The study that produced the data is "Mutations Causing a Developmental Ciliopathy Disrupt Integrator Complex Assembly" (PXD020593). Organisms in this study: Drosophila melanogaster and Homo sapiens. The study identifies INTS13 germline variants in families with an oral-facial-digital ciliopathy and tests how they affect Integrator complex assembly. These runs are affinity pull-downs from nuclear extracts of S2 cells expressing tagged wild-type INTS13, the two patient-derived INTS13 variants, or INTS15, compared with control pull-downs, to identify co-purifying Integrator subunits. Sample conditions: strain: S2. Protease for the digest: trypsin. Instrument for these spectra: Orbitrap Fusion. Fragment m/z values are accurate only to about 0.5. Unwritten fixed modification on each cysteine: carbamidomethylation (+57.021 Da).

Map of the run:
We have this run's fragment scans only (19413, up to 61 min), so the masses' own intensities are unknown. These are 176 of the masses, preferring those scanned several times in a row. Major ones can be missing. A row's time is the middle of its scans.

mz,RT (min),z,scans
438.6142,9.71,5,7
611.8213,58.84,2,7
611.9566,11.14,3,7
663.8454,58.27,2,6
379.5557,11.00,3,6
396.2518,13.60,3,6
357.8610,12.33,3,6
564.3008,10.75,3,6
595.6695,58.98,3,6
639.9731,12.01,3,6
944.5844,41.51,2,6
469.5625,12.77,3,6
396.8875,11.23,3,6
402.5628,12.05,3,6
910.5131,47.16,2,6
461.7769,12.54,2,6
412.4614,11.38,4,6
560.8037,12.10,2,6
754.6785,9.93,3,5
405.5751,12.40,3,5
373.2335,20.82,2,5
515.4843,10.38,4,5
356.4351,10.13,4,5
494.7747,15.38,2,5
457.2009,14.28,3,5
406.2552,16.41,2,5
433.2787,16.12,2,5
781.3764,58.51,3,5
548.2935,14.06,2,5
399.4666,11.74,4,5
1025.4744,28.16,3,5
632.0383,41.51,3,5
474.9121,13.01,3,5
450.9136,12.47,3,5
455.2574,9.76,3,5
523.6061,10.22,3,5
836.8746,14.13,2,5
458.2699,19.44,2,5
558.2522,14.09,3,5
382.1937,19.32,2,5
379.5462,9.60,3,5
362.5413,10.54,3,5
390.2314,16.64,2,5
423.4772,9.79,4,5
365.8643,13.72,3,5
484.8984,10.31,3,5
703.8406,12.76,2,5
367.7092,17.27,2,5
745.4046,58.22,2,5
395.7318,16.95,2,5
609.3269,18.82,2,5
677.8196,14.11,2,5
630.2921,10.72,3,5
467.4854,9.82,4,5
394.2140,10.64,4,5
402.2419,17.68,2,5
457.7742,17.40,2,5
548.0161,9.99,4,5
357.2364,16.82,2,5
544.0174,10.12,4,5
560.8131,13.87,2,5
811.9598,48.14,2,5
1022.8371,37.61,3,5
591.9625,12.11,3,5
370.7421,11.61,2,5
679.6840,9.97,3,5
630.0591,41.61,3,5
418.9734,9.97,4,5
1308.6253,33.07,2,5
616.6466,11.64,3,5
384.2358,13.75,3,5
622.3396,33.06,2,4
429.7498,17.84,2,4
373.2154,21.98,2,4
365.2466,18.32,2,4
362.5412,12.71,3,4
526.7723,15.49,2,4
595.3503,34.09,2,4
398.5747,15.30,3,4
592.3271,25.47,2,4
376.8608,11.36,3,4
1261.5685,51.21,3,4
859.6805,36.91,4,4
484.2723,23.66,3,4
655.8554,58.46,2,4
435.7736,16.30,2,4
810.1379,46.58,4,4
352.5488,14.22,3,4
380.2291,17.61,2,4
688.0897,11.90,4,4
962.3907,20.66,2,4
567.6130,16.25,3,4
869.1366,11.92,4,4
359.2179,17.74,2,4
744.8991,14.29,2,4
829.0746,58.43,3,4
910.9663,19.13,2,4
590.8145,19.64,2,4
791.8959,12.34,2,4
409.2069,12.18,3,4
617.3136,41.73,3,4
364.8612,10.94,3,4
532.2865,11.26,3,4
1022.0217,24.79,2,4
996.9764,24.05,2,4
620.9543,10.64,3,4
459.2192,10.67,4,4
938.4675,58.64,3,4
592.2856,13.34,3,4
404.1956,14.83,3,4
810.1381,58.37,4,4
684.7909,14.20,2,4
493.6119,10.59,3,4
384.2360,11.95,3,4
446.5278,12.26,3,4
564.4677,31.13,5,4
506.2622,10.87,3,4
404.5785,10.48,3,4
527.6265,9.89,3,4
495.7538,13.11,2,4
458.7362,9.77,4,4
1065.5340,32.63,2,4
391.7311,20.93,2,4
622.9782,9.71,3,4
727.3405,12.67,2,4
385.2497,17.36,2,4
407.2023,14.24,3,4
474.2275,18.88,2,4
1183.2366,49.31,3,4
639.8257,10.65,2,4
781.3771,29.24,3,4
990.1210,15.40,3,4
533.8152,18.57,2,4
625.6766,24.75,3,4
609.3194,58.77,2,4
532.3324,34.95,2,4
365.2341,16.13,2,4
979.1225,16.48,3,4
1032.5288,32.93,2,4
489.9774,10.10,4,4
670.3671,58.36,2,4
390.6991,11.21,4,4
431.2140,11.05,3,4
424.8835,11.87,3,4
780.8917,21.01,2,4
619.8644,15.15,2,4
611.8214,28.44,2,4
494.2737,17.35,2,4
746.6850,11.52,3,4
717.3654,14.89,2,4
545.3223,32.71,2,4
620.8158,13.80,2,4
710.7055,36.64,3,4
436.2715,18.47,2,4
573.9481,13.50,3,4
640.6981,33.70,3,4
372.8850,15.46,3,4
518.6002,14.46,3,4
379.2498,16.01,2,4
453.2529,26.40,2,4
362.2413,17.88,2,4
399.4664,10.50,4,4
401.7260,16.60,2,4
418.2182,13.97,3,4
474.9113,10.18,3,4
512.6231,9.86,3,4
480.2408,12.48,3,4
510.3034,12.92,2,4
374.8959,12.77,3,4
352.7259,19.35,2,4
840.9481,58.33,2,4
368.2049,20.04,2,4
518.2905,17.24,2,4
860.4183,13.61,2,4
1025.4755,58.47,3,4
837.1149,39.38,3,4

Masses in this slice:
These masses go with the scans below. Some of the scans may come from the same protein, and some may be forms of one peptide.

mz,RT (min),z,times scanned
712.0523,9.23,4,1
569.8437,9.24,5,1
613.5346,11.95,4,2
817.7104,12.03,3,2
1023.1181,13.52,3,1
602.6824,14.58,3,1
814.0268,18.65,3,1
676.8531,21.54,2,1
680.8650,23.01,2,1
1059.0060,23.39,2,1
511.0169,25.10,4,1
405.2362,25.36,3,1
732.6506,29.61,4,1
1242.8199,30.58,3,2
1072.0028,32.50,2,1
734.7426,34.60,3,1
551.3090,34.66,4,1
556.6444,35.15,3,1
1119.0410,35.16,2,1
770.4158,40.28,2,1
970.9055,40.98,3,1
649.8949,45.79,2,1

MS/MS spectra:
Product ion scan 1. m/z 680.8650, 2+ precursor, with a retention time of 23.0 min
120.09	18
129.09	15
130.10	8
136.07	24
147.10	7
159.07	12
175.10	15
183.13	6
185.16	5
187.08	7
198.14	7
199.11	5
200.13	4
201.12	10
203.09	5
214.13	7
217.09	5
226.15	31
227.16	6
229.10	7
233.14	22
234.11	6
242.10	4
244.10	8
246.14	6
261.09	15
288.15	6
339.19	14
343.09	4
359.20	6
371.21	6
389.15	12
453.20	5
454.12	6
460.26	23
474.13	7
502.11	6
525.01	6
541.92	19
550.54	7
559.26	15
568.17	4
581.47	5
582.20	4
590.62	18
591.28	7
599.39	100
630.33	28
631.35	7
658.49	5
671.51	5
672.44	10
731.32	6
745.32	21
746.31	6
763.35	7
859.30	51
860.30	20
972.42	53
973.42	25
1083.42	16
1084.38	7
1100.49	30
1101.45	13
Identified fragments:
y1 175.10
y2 246.14
y3 359.20
y4 460.26
y5 559.26
y6 630.33
y7 745.32
y8 859.30
y9 972.42
y10 1100.49
y11 2+ 599.39
b2 261.09
b3 389.15
b4 502.11
b6 731.32
y2-NH3 229.10
y10-NH3 1083.42
y10-H2O 2+ 541.92
b3-H2O 371.21
a2 233.14
a4 474.13
y6 iso1 631.35
y7 iso1 746.31
y8 iso1 860.30
y9 iso1 973.42
y10-NH3 iso1 1084.38
y10 iso1 1101.45
Proposed peptide: YPQLNDAVTLAR
Confidence in the match: firm
From: DNA-directed RNA polymerases I and III subunit RPAC1 (Polr1C, Q9VMX3)

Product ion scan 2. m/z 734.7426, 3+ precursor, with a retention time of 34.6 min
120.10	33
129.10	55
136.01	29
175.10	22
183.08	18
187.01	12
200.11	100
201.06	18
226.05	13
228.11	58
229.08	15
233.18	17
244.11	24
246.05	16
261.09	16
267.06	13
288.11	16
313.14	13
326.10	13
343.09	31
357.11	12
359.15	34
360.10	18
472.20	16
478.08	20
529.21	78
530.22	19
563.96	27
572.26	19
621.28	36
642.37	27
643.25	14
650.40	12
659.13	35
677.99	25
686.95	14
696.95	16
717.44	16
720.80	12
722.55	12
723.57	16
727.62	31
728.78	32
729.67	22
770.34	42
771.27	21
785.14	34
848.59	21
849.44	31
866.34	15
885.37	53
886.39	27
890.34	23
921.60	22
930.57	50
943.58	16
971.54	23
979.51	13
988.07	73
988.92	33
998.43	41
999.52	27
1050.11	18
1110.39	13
Identified fragments:
y1 175.10
y2 288.11
y3 359.15
y4 472.20
y5 529.21
y6 642.37
y7 770.34
y8 885.37
y9 998.43
y10 2+ 563.96
y11 2+ 621.28
y12 2+ 677.99
y13 2+ 727.62
y14 2+ 785.14
y15 2+ 849.44
y16 2+ 930.57
y17 2+ 988.07
y18 3+ 696.95
b2 228.11
b3 343.09
b15 2+ 866.34
b11-H2O 2+ 650.40
a2 200.11
b11 2+ or y17 3+ 659.13
precursor-H2O 3+ 728.78
Y immonium 136.01
y5 iso1 530.22
y6 iso1 643.25
y7 iso1 771.27
y8 iso1 886.39
y9 iso1 999.52
Proposed peptide: NLDYKDVLDKLDQLGIAIR
Confidence in the match: firm
From: RNA-splicing ligase RtcB homolog (RtcB, Q9VIW7)

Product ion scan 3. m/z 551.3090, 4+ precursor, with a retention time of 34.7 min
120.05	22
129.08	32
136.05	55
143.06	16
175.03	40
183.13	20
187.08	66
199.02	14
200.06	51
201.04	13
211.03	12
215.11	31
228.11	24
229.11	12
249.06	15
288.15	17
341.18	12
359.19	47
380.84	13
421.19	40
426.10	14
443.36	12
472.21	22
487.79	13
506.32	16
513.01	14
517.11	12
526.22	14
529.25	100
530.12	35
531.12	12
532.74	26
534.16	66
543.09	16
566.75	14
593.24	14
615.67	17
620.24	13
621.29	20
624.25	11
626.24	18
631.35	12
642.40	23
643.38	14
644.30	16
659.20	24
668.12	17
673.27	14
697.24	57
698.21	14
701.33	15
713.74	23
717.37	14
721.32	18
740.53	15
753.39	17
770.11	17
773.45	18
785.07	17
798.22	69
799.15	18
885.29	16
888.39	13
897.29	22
The same neutral mass as scan 2, in a different charge state and at about the same time. The peaks in common include that scan's y1, y2, y3, y4, y5, y6, y11 2+ and y14 2+.
Identified fragments:
y1 175.03
y2 288.15
y3 359.19
y4 472.21
y5 529.25
y6 642.40
y8 2+ 443.36
y11 2+ 621.29
y14 2+ 785.07
b2 228.11
y3-H2O 341.18
y7-NH3 753.39
b2-NH3 211.03
a2 200.06
a6 721.32
b11 2+ or y17 3+ 659.20
Y immonium 136.05
y5 iso1 530.12
Proposed peptide: NLDYKDVLDKLDQLGIAIR
Confidence in the match: firm
From: RNA-splicing ligase RtcB homolog (RtcB, Q9VIW7)

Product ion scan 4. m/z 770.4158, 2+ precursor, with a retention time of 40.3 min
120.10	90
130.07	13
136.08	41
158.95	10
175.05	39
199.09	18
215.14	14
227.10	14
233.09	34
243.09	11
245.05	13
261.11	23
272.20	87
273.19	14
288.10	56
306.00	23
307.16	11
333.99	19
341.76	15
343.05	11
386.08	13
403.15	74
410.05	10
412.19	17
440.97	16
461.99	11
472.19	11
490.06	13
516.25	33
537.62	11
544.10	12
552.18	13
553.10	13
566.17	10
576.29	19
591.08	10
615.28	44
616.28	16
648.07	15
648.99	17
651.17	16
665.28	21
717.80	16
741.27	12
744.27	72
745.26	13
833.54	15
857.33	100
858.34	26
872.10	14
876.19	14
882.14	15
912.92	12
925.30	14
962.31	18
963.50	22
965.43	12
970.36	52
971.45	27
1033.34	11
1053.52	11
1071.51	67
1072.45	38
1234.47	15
Identified fragments:
y1 175.05
y2 272.20
y3 403.15
y4 516.25
y5 615.28
y6 744.27
y7 857.33
y8 970.36
y9 1071.51
y10 1234.47
b2 158.95
b3 306.00
b8 925.30
y3-NH3 386.08
y9-H2O 1053.52
b3-H2O 288.10
b5-H2O 552.18
b6-H2O 665.28
F immonium 120.10
Y immonium 136.08
y5 iso1 616.28
y6 iso1 745.26
y7 iso1 858.34
y8 iso1 971.45
y9 iso1 1072.45
Proposed peptide: GTFYTLLEVLMPR
Confidence in the match: firm
From: Lysine-specific demethylase 5 (Kdm5, Q9VMJ7)

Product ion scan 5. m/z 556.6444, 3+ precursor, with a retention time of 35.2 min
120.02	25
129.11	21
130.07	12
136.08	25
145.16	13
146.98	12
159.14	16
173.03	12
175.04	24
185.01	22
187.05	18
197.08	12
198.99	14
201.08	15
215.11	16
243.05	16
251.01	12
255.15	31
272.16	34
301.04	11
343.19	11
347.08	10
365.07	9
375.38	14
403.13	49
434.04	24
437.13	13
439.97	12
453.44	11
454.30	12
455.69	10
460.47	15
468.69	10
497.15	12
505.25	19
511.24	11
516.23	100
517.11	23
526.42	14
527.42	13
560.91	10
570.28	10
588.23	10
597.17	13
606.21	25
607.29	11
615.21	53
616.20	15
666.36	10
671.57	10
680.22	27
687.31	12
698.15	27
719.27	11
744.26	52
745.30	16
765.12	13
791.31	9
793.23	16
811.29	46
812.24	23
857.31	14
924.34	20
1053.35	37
Against scan 4, the neutral mass is about 128.09 Da heavier. Shared peaks include that scan's y1, y2, y3, y4, y5, y6 and y7. Moved by the same mass: that scan's b3 to 434.04 (b4 here), b8 to 1053.35 (b9 here).
Identified fragments:
y1 175.04
y2 272.16
y3 403.13
y4 516.23
y5 615.21
y6 744.26
y7 857.31
b4 434.04
b5 597.17
b6 698.15
b7 811.29
b8 924.34
b9 1053.35
b6-H2O 680.22
F immonium 120.02
Y immonium 136.08
y4 iso1 517.11
y5 iso1 616.20
y6 iso1 745.30
b7 iso1 812.24
Proposed peptide: KGTFYTLLEVLMPR
Confidence in the match: firm
From: Lysine-specific demethylase 5 (Kdm5, Q9VMJ7)

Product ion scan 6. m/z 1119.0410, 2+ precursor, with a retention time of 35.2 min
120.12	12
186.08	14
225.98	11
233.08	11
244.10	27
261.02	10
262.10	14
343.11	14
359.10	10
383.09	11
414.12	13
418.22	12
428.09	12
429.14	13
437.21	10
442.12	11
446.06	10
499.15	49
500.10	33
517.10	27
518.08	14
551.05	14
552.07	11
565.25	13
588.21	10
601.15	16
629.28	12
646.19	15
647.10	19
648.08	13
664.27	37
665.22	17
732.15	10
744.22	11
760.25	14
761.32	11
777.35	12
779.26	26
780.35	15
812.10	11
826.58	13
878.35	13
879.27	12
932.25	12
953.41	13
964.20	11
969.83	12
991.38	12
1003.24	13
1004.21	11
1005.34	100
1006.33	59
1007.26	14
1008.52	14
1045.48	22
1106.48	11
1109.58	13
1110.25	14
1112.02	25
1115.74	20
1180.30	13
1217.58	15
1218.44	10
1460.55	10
Identified fragments:
y2 244.10
y4 418.22
y5 565.25
y6 664.27
y7 779.26
y9 1005.34
y11 1217.58
y13 1460.55
y17 2+ 953.41
b2 261.02
b4 446.06
b5 517.10
b7 777.35
y2-H2O 225.98
b4-H2O 428.09
b4-NH3 429.14
b5-H2O 499.15
b6-H2O 646.19
b6-NH3 647.10
b7-NH3 760.25
b9-NH3 1003.24
a2 233.08
precursor-H2O 2+ 1110.25
F immonium 120.12
y6 iso1 665.22
y7 iso1 780.35
y9 iso1 1006.33
y11 iso1 1218.44
Proposed peptide: EMANAFINEVLPEDVFSSPK
Confidence in the match: firm
From: Splicing factor 3B subunit 3 (Sf3b3, Q9W0M7)

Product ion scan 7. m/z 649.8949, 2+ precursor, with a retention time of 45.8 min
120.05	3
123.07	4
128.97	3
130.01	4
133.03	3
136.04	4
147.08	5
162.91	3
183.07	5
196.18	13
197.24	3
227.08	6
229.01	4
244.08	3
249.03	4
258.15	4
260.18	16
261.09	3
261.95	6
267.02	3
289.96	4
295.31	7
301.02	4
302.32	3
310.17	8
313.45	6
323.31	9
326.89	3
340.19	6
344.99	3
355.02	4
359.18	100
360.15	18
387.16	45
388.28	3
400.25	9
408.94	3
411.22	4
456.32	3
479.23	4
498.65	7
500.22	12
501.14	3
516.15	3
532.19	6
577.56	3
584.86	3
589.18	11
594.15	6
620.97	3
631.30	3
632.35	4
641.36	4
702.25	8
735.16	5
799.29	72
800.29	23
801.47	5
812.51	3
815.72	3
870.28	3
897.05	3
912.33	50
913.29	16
Identified fragments:
y1 147.08
y2 260.18
y7 799.29
y7 2+ 400.25
b3 387.16
b4 500.22
y1-NH3 130.01
a3 359.18
b3 iso1 388.28
b4 iso1 501.14
y7 iso1 800.29
Proposed peptide: EWAIKQGILLK
Confidence in the match: fair
From: Isoform 2 of Vezatin (VEZT, Q9HBM0-2, Homo sapiens), if the peptide is right

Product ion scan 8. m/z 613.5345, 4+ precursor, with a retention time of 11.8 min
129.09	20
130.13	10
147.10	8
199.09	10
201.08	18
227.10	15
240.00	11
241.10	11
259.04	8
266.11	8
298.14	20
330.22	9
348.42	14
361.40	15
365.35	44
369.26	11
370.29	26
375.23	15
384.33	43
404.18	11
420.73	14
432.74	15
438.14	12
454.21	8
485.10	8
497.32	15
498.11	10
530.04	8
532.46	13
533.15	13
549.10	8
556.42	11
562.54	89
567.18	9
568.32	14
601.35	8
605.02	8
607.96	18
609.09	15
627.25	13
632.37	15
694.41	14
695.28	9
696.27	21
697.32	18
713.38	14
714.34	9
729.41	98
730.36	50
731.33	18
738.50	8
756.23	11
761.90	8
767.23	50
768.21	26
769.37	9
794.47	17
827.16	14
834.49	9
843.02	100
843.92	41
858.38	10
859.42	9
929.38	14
Identified fragments:
y1 147.10
y3 404.18
y4 533.15
y5 632.37
y6 729.41
y6 2+ 365.35
y7 858.38
y8 929.38
y12 2+ 694.41
y14 2+ 794.47
y15 2+ 843.02
y15 3+ 562.54
b2 266.11
b4 438.14
b5 567.18
b6 696.27
b7 767.23
b7 2+ 384.33
b8 2+ 432.74
b9 2+ 497.32
b11 2+ 568.32
b14 2+ 761.90
y1-H2O 129.09
y2-NH3 259.04
b5-H2O 549.10
y9 2+ or y14 3+ 530.04
y6 iso1 730.36
b7 iso1 768.21
Proposed peptide: HKGDEEAPEAAEEEAEPVEKEK
Confidence in the match: firm
From: H/ACA ribonucleoprotein complex subunit 4 (Nop60B, O44081)

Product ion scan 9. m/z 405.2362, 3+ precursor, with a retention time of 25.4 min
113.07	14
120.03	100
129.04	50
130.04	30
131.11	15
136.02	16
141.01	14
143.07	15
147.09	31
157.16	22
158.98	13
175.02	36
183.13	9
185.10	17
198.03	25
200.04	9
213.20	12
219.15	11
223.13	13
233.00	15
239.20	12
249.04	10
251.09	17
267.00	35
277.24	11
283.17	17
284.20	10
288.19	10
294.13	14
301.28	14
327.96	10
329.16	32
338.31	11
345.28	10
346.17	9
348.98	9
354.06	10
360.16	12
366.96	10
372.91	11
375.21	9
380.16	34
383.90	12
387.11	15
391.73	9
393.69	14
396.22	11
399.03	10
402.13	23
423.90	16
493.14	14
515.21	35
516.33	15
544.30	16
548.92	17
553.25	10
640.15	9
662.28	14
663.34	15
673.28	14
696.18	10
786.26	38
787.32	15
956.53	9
Identified fragments: none made
Proposed peptide: no peptide assigned

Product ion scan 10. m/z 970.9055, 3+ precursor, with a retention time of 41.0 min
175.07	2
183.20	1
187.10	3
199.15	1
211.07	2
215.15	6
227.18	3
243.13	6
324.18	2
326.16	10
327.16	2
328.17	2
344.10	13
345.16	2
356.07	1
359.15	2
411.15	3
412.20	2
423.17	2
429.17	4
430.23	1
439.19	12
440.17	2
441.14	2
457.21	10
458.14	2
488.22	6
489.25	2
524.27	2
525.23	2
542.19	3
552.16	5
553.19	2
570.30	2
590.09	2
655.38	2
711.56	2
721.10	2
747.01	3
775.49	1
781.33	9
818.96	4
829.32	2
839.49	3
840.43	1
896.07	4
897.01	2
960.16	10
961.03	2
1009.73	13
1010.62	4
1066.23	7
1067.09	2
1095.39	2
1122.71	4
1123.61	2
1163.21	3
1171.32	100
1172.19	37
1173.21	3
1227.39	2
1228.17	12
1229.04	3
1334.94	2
Identified fragments:
y4 488.22
y12 2+ 711.56
y14 2+ 839.49
y15 2+ 896.07
y16 2+ 960.16
y17 2+ 1009.73
y18 2+ 1066.23
y19 2+ 1122.71
y20 2+ 1171.32
y20 3+ 781.33
y21 2+ 1228.17
y21 3+ 818.96
y23 2+ 1334.94
b2 243.13
b3 344.10
b4 457.21
b3-H2O 326.16
b4-H2O 439.19
a2 215.15
b4-H2O iso1 440.17
b4 iso1 458.14
y4 iso1 489.25
Proposed peptide: LETILPLLVQLQQLPIRLPEDEALR
Confidence in the match: firm
From: Lysine-specific demethylase 5 (Kdm5, Q9VMJ7)

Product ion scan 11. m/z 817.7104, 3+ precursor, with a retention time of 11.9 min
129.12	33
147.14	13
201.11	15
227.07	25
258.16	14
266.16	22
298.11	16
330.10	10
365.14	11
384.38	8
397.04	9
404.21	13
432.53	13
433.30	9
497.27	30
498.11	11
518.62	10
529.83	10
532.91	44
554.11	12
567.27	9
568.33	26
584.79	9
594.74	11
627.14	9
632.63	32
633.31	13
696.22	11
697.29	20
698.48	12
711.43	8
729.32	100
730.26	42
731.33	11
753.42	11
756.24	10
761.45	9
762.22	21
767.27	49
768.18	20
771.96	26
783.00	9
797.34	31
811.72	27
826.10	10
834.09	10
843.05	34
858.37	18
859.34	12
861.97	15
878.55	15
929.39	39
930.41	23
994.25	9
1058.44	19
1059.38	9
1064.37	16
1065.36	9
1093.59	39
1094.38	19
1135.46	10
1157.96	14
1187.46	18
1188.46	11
The same neutral mass as scan 8, in a different charge state and at about the same time. Shared peaks include scan 8's b14 2+, y1, y3, y6, y6 2+, y7, y8 and y15 2+.
Identified fragments:
y1 147.14
y3 404.21
y6 729.32
y6 2+ 365.14
y7 858.37
y8 929.39
y9 1058.44
y10 1187.46
y15 2+ 843.05
y16 2+ 878.55
y20 2+ 1093.59
y21 2+ 1157.96
b2 266.16
b5 567.27
b6 696.22
b7 767.27
b7 2+ 384.38
b8 2+ 432.53
b9 2+ 497.27
b10 1064.37
b10 2+ 532.91
b11 1135.46
b11 2+ 568.33
b12 2+ 632.63
b13 2+ 697.29
b14 2+ 762.22
b15 2+ 797.34
b16 2+ 861.97
y1-H2O 129.12
y9 2+ or y14 3+ 529.83
precursor-H2O 3+ 811.72
y6 iso1 730.26
b7 iso1 768.18
y7 iso1 859.34
y8 iso1 930.41
y9 iso1 1059.38
b10 iso1 1065.36
y10 iso1 1188.46
Proposed peptide: HKGDEEAPEAAEEEAEPVEKEK
Confidence in the match: firm
From: H/ACA ribonucleoprotein complex subunit 4 (Nop60B, O44081)

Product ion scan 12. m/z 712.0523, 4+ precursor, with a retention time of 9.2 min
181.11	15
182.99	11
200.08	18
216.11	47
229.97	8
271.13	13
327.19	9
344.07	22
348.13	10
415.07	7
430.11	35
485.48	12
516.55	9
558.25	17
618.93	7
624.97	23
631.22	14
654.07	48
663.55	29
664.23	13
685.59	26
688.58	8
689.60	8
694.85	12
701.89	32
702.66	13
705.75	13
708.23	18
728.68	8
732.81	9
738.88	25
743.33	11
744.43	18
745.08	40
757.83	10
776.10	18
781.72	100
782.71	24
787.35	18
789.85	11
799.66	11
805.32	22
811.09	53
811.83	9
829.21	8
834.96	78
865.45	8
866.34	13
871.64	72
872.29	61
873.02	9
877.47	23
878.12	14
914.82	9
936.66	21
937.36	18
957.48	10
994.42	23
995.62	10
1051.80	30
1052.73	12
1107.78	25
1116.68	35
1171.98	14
Identified fragments:
y4 430.11
y5 558.25
y6 2+ 348.13
y15 2+ 937.36
y16 2+ 994.42
y17 2+ 1051.80
y17 3+ 701.89
y18 2+ 1116.68
y20 3+ 811.09
y21 3+ 834.96
y22 3+ 877.47
b2 216.11
b3 344.07
b4 415.07
y15-H2O 3+ 618.93
b15-H2O 2+ 865.45
y16 3+ or y11 2+ 663.55
b7 or y12 2+ 743.33
y14 2+ or b22 3+ 872.29
Proposed peptide: SQQAAQEDDEEECRAENCHKPTGR
Confidence in the match: firm
From: Lysine-specific demethylase 5 (Kdm5, Q9VMJ7)

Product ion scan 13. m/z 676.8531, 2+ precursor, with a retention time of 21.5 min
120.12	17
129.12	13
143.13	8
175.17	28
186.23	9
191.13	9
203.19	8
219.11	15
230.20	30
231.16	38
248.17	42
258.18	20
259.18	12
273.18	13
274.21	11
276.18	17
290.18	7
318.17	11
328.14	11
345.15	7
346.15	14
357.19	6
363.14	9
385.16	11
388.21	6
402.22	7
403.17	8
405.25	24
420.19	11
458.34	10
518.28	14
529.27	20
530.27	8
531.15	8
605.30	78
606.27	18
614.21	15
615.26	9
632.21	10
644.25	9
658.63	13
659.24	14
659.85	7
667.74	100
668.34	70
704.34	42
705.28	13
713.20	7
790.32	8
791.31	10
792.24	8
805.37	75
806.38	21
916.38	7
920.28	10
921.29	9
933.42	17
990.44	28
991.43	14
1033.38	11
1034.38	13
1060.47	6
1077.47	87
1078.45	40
Identified fragments:
y1 175.17
y3 405.25
y4 518.28
y5 605.30
y6 704.34
y7 805.37
y8 933.42
y9 990.44
y10 1077.47
b2 276.18
b3 363.14
b4 420.19
y3-NH3 388.21
y8-NH3 916.38
y10-NH3 1060.47
b2-H2O 258.18
b3-H2O 345.15
b3-NH3 346.15
b4-H2O 402.22
b6-NH3 632.21
a2 248.17
b4-NH3 or y7 2+ 403.17
precursor-H2O 2+ 667.74
F immonium 120.12
y5 iso1 606.27
y6 iso1 705.28
y7 iso1 806.38
y9 iso1 991.43
y10 iso1 1078.45
Proposed peptide: QFSGQTVSIMVR
Confidence in the match: firm
From: GEO08380p1 (RPA3, Q9VYW3)

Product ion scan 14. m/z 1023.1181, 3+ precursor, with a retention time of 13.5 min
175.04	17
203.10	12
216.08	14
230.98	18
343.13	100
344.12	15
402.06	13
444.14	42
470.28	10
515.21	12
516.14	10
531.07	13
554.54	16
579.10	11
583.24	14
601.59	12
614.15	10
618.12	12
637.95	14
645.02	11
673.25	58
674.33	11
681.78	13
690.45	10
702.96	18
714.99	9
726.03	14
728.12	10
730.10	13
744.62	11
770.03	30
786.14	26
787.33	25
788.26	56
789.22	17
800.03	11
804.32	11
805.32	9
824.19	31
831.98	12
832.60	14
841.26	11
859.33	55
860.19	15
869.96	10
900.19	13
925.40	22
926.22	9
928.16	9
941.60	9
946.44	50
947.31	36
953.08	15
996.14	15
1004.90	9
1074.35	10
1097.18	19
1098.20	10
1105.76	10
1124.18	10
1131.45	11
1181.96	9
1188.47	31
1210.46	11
Identified fragments:
y1 175.04
y3 343.13
y4 444.14
y5 515.21
y7 673.25
y8 788.26
y9 859.33
y10 946.44
y12 1074.35
y13 1131.45
y14 1188.47
y16 2+ 681.78
y27 2+ 1097.18
b2 230.98
b5 531.07
b6-H2O 614.15
a2 203.10
b8 or y19 2+ 804.32
y7 iso1 674.33
y8 iso1 789.22
y9 iso1 860.19
y10 iso1 947.31
Proposed peptide: TEADNTTAANSGGGGVGSGTSSGGGASAN(deam)GTATPAR
Confidence in the match: tentative
From: Lysine-specific demethylase 5 (Kdm5, Q9VMJ7), if the peptide is right

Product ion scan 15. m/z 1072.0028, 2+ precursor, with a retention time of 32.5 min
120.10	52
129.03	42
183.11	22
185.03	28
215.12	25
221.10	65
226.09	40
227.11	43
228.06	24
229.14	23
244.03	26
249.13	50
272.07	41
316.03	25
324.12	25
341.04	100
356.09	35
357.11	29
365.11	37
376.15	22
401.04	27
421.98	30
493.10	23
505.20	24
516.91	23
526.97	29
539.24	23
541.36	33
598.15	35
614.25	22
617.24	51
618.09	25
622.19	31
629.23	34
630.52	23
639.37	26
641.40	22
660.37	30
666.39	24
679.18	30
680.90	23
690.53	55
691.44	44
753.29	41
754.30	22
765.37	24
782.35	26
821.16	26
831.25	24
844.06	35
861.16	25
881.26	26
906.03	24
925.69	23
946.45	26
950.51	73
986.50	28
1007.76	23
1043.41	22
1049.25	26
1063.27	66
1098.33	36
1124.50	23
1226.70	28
Identified fragments:
y3 365.11
y4 493.10
y6 679.18
y11 1226.70
y17 2+ 950.51
b2 244.03
b3 341.04
y1-H2O 129.03
b2-H2O 226.09
b3-NH3 324.12
precursor-H2O 2+ 1063.27
F immonium 120.10
Proposed peptide: QDPQDYGLADDVFSVQAFK
Confidence in the match: good
From: DNA-directed RNA polymerases I and III subunit RPAC1 (Polr1C, Q9VMX3)

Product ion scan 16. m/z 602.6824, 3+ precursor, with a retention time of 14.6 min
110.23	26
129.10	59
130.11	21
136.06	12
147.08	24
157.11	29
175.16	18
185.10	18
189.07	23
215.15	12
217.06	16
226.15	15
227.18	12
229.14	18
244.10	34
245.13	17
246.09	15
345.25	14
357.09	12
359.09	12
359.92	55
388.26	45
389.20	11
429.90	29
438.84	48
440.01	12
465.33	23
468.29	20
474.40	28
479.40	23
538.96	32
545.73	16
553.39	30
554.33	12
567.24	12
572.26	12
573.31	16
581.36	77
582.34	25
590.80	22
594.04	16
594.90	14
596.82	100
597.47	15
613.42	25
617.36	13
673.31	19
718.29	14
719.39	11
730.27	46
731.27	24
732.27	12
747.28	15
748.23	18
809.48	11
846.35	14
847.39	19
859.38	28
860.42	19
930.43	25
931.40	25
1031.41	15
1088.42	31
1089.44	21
Identified fragments:
y1 175.16
y2 246.09
y3 345.25
y5 572.26
y6 673.31
y7 730.27
y8 859.38
y9 930.43
y10 1031.41
y11 1088.42
y12 2+ 613.42
b3 2+ 185.10
b4 468.29
b5 581.36
b7 2+ 388.26
b8 2+ 438.84
b9 2+ 474.40
b10 2+ 538.96
b11 2+ 567.24
b9-H2O 2+ 465.33
a1 129.10
a5 553.39
b6 2+ or b10 3+ 359.92
precursor-H2O 3+ 596.82
b5 iso1 582.34
y8 iso1 860.42
y11 iso1 1089.44
Proposed peptide: RVIVIHGTAEGTQVVAR
Confidence in the match: firm
From: Probable cleavage and polyadenylation specificity factor subunit 2 (Cpsf100, Q9V3D6)

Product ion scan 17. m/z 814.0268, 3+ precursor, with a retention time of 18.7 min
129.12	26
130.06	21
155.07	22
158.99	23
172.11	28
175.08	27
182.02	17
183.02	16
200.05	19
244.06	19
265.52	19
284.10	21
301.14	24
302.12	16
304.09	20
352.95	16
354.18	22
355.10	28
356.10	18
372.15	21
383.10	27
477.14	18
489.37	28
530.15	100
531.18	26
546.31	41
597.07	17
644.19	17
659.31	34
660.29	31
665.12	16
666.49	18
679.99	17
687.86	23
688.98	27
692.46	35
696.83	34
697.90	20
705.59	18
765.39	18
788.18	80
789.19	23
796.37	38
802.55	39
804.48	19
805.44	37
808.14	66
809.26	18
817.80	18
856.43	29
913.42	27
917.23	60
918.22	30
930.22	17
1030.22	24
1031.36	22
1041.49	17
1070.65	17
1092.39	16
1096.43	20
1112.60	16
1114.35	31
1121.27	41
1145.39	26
Identified fragments:
y1 175.08
y2 304.09
y4 530.15
y4 2+ 265.52
y5 659.31
y6 788.18
y7 917.23
y8 1030.22
y9 1145.39
y10 2+ 666.49
y13 2+ 856.43
y14 2+ 913.42
y17 2+ 1070.65
y18 2+ 1121.27
b2 200.05
b3 301.14
b12 2+ 705.59
b2-H2O 182.02
b3-NH3 284.10
b10-H2O 2+ 546.31
b12-H2O 2+ 696.83
b14-H2O 2+ 817.80
a2 172.11
precursor-H2O 3+ 808.14
W immonium 158.99
y4 iso1 531.18
y6 iso1 789.19
y7 iso1 918.22
Proposed peptide: QATSNLNHENWDLEEEPEER
Confidence in the match: firm
From: Nuclear pore complex protein Nup50 (Nup50, Q7K0D8)

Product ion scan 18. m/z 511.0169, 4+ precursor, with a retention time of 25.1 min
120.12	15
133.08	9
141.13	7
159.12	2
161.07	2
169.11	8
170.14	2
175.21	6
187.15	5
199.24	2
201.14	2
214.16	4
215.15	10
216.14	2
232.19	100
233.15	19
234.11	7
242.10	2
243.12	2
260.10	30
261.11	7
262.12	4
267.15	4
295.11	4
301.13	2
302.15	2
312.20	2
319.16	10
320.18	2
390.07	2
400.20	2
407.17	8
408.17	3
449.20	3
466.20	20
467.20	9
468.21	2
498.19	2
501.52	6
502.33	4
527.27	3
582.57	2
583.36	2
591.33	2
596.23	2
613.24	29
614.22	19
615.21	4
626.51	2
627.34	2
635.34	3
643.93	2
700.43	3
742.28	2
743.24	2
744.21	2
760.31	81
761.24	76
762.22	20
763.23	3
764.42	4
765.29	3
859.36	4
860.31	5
Identified fragments:
y1 175.21
y9 2+ 527.27
y12 2+ 700.43
b2 187.15
b3 301.13
y16-H2O 3+ 613.24
b2-H2O 169.11
a2 159.12
F immonium 120.12
Proposed peptide: VSNVIEFAQEALNKGEHR
Confidence in the match: good
From: RE65722p (CG9422, Q6NNC7)

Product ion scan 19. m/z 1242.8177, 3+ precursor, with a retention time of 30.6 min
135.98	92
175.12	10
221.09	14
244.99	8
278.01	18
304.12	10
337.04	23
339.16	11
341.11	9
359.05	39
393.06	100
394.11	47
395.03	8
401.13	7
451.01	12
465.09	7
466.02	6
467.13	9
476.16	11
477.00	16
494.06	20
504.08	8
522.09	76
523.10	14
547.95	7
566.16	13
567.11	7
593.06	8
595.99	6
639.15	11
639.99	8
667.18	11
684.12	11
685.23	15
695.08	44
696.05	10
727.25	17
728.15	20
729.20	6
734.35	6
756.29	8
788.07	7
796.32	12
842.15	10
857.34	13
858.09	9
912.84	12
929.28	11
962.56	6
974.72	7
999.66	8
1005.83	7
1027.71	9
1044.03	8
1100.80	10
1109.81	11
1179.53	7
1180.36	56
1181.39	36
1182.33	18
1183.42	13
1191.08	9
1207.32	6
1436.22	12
Identified fragments:
y1 175.12
y2 304.12
y3 467.13
y5 727.25
y6 842.15
y9 1180.36
y15 2+ 912.84
y17 2+ 1027.71
y18 2+ 1109.81
y19 2+ 1191.08
b2 337.04
b4 451.01
b5 566.16
b6 695.08
b8 929.28
b8 2+ 465.09
b21-H2O 2+ 1207.32
a6 667.18
Y immonium 135.98
b6 iso1 696.05
y9 iso1 1181.39
Proposed peptide: (ac)-MYGGDEYATNSDYYDDYAHTGDPQLDMEYER
Confidence in the match: firm
From: Eukaryotic translation initiation factor 3 subunit L (eIF3l, Q9VTU4)

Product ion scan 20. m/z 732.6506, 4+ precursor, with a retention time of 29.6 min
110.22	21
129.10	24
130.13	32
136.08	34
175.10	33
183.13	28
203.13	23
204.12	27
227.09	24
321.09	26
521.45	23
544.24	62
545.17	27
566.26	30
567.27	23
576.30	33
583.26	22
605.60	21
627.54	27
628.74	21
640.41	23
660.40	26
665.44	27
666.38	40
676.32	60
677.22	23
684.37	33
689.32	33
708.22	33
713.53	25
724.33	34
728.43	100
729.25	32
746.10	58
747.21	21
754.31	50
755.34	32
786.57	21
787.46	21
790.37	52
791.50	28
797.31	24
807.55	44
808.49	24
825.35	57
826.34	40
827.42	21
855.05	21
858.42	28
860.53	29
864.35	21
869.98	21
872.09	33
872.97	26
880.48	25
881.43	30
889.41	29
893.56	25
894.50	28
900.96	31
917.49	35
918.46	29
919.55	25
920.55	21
Identified fragments:
y2 204.12
y6 676.32
y8 860.53
y9 917.49
y15 2+ 807.55
y25 3+ 900.96
b3 2+ 183.13
b8 864.35
b16 2+ 881.43
y1-H2O 129.10
precursor-H2O 4+ 728.43
H immonium 110.22
Y immonium 136.08
y6 iso1 677.22
Proposed peptide: QVHTLDAVLLSHPDAYHLGALPYLVGK
Confidence in the match: good
From: Probable cleavage and polyadenylation specificity factor subunit 2 (Cpsf100, Q9V3D6)

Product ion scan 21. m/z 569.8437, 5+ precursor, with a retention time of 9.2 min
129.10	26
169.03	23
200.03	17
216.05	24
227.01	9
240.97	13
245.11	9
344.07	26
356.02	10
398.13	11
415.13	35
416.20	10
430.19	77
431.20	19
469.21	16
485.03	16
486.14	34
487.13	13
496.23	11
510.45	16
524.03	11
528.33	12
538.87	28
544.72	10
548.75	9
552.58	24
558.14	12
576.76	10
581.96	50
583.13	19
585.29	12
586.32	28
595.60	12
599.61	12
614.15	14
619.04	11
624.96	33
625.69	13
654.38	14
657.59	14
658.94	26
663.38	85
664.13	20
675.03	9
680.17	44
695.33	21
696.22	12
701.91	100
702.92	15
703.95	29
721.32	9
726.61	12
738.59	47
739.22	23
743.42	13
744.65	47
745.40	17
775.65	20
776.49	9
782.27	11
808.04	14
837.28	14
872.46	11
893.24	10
Same neutral mass as scan 12, in a different charge state and at about the same time. Recurring here: scan 12's b2, b3, b4, y4, y5 and y17 3+.
Identified fragments:
y4 430.19
y5 558.14
y6 695.33
y13 2+ 808.04
y14 2+ 872.46
y14 3+ 581.96
y15 3+ 624.96
y17 3+ 701.91
y18 3+ 744.65
b2 216.05
b3 344.07
b4 415.13
b5 486.14
b6 614.15
b4-NH3 398.13
y16 3+ or y11 2+ 663.38
y12 2+ or b7 743.42
b4 iso1 416.20
y4 iso1 431.20
b5 iso1 487.13
y6 iso1 696.22
Proposed peptide: SQQAAQEDDEEECRAENCHKPTGR
Confidence in the match: firm
From: Lysine-specific demethylase 5 (Kdm5, Q9VMJ7)

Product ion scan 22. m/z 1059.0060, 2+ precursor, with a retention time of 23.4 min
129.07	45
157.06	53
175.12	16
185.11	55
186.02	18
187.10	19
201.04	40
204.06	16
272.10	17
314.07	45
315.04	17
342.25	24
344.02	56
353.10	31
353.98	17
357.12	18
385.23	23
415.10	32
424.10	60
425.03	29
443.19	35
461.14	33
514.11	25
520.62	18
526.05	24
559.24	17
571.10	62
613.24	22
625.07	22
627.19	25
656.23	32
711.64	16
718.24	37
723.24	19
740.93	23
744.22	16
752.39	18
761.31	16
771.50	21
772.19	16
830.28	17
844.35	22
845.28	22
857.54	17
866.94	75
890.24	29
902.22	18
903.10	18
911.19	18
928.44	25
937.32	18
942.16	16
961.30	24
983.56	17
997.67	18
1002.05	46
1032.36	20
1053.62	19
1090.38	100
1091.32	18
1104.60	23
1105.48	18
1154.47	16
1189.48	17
Identified fragments:
y2 204.06
y4 461.14
y7 718.24
y9 961.30
y10 1090.38
y11 1189.48
y16 2+ 866.94
b2 185.11
b3 314.07
b4 385.23
b6 613.24
b9 928.44
y1-H2O 129.07
a2 157.06
a4 357.12
y10 iso1 1091.32
Proposed peptide: AIEAPMDVTVEQDASVQEGK
Confidence in the match: firm
From: Probable cleavage and polyadenylation specificity factor subunit 2 (Cpsf100, Q9V3D6)

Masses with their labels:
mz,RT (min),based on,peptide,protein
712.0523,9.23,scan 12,SQQAAQEDDEEECRAENCHKPTGR,Kdm5
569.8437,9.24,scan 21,SQQAAQEDDEEECRAENCHKPTGR,Kdm5
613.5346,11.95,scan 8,HKGDEEAPEAAEEEAEPVEKEK,Nop60B
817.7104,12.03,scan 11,HKGDEEAPEAAEEEAEPVEKEK,Nop60B
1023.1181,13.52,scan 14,TEADNTTAANSGGGGVGSGTSSGGGASAN(deam)GTATPAR (only a guess),"Kdm5, if the peptide is right"
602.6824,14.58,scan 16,RVIVIHGTAEGTQVVAR,Cpsf100
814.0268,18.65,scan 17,QATSNLNHENWDLEEEPEER,Nup50
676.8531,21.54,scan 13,QFSGQTVSIMVR,RPA3
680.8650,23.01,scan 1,YPQLNDAVTLAR,Polr1C
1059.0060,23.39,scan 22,AIEAPMDVTVEQDASVQEGK,Cpsf100
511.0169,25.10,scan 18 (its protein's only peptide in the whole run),VSNVIEFAQEALNKGEHR,RE65722p (Q6NNC7) (rests on one peptide)
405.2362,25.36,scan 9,unassigned,-
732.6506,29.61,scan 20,QVHTLDAVLLSHPDAYHLGALPYLVGK,Cpsf100
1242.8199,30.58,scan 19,(ac)-MYGGDEYATNSDYYDDYAHTGDPQLDMEYER,eIF3l
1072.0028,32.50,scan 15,QDPQDYGLADDVFSVQAFK,Polr1C
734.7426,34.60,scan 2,NLDYKDVLDKLDQLGIAIR,RtcB
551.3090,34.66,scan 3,NLDYKDVLDKLDQLGIAIR,RtcB
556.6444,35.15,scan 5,KGTFYTLLEVLMPR,Kdm5
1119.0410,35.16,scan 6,EMANAFINEVLPEDVFSSPK,Sf3b3
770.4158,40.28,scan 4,GTFYTLLEVLMPR,Kdm5
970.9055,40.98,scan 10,LETILPLLVQLQQLPIRLPEDEALR,Kdm5
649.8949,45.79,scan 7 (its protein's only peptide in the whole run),EWAIKQGILLK (uncertain),"VEZT, if the peptide is right (rests on one peptide)"

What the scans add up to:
- Scans 1 and 15: 2 peptides of DNA-directed RNA polymerases I and III subunit RPAC1 (Polr1C, Q9VMX3). These scans cover residues 20-38 and 280-291 of its 333 residues.
- Scans 4, 5, 10, 12 and 21: 4 peptides of Lysine-specific demethylase 5 (Kdm5, Q9VMJ7). These scans cover residues 1223-1236, 1359-1383 and 1744-1767 of its 1838 residues. Scan 14 may belong here too.
- Scans 16, 20 and 22: 3 peptides of Probable cleavage and polyadenylation specificity factor subunit 2 (Cpsf100, Q9V3D6). These scans cover residues 51-77, 571-587 and 650-669 of its 756 residues.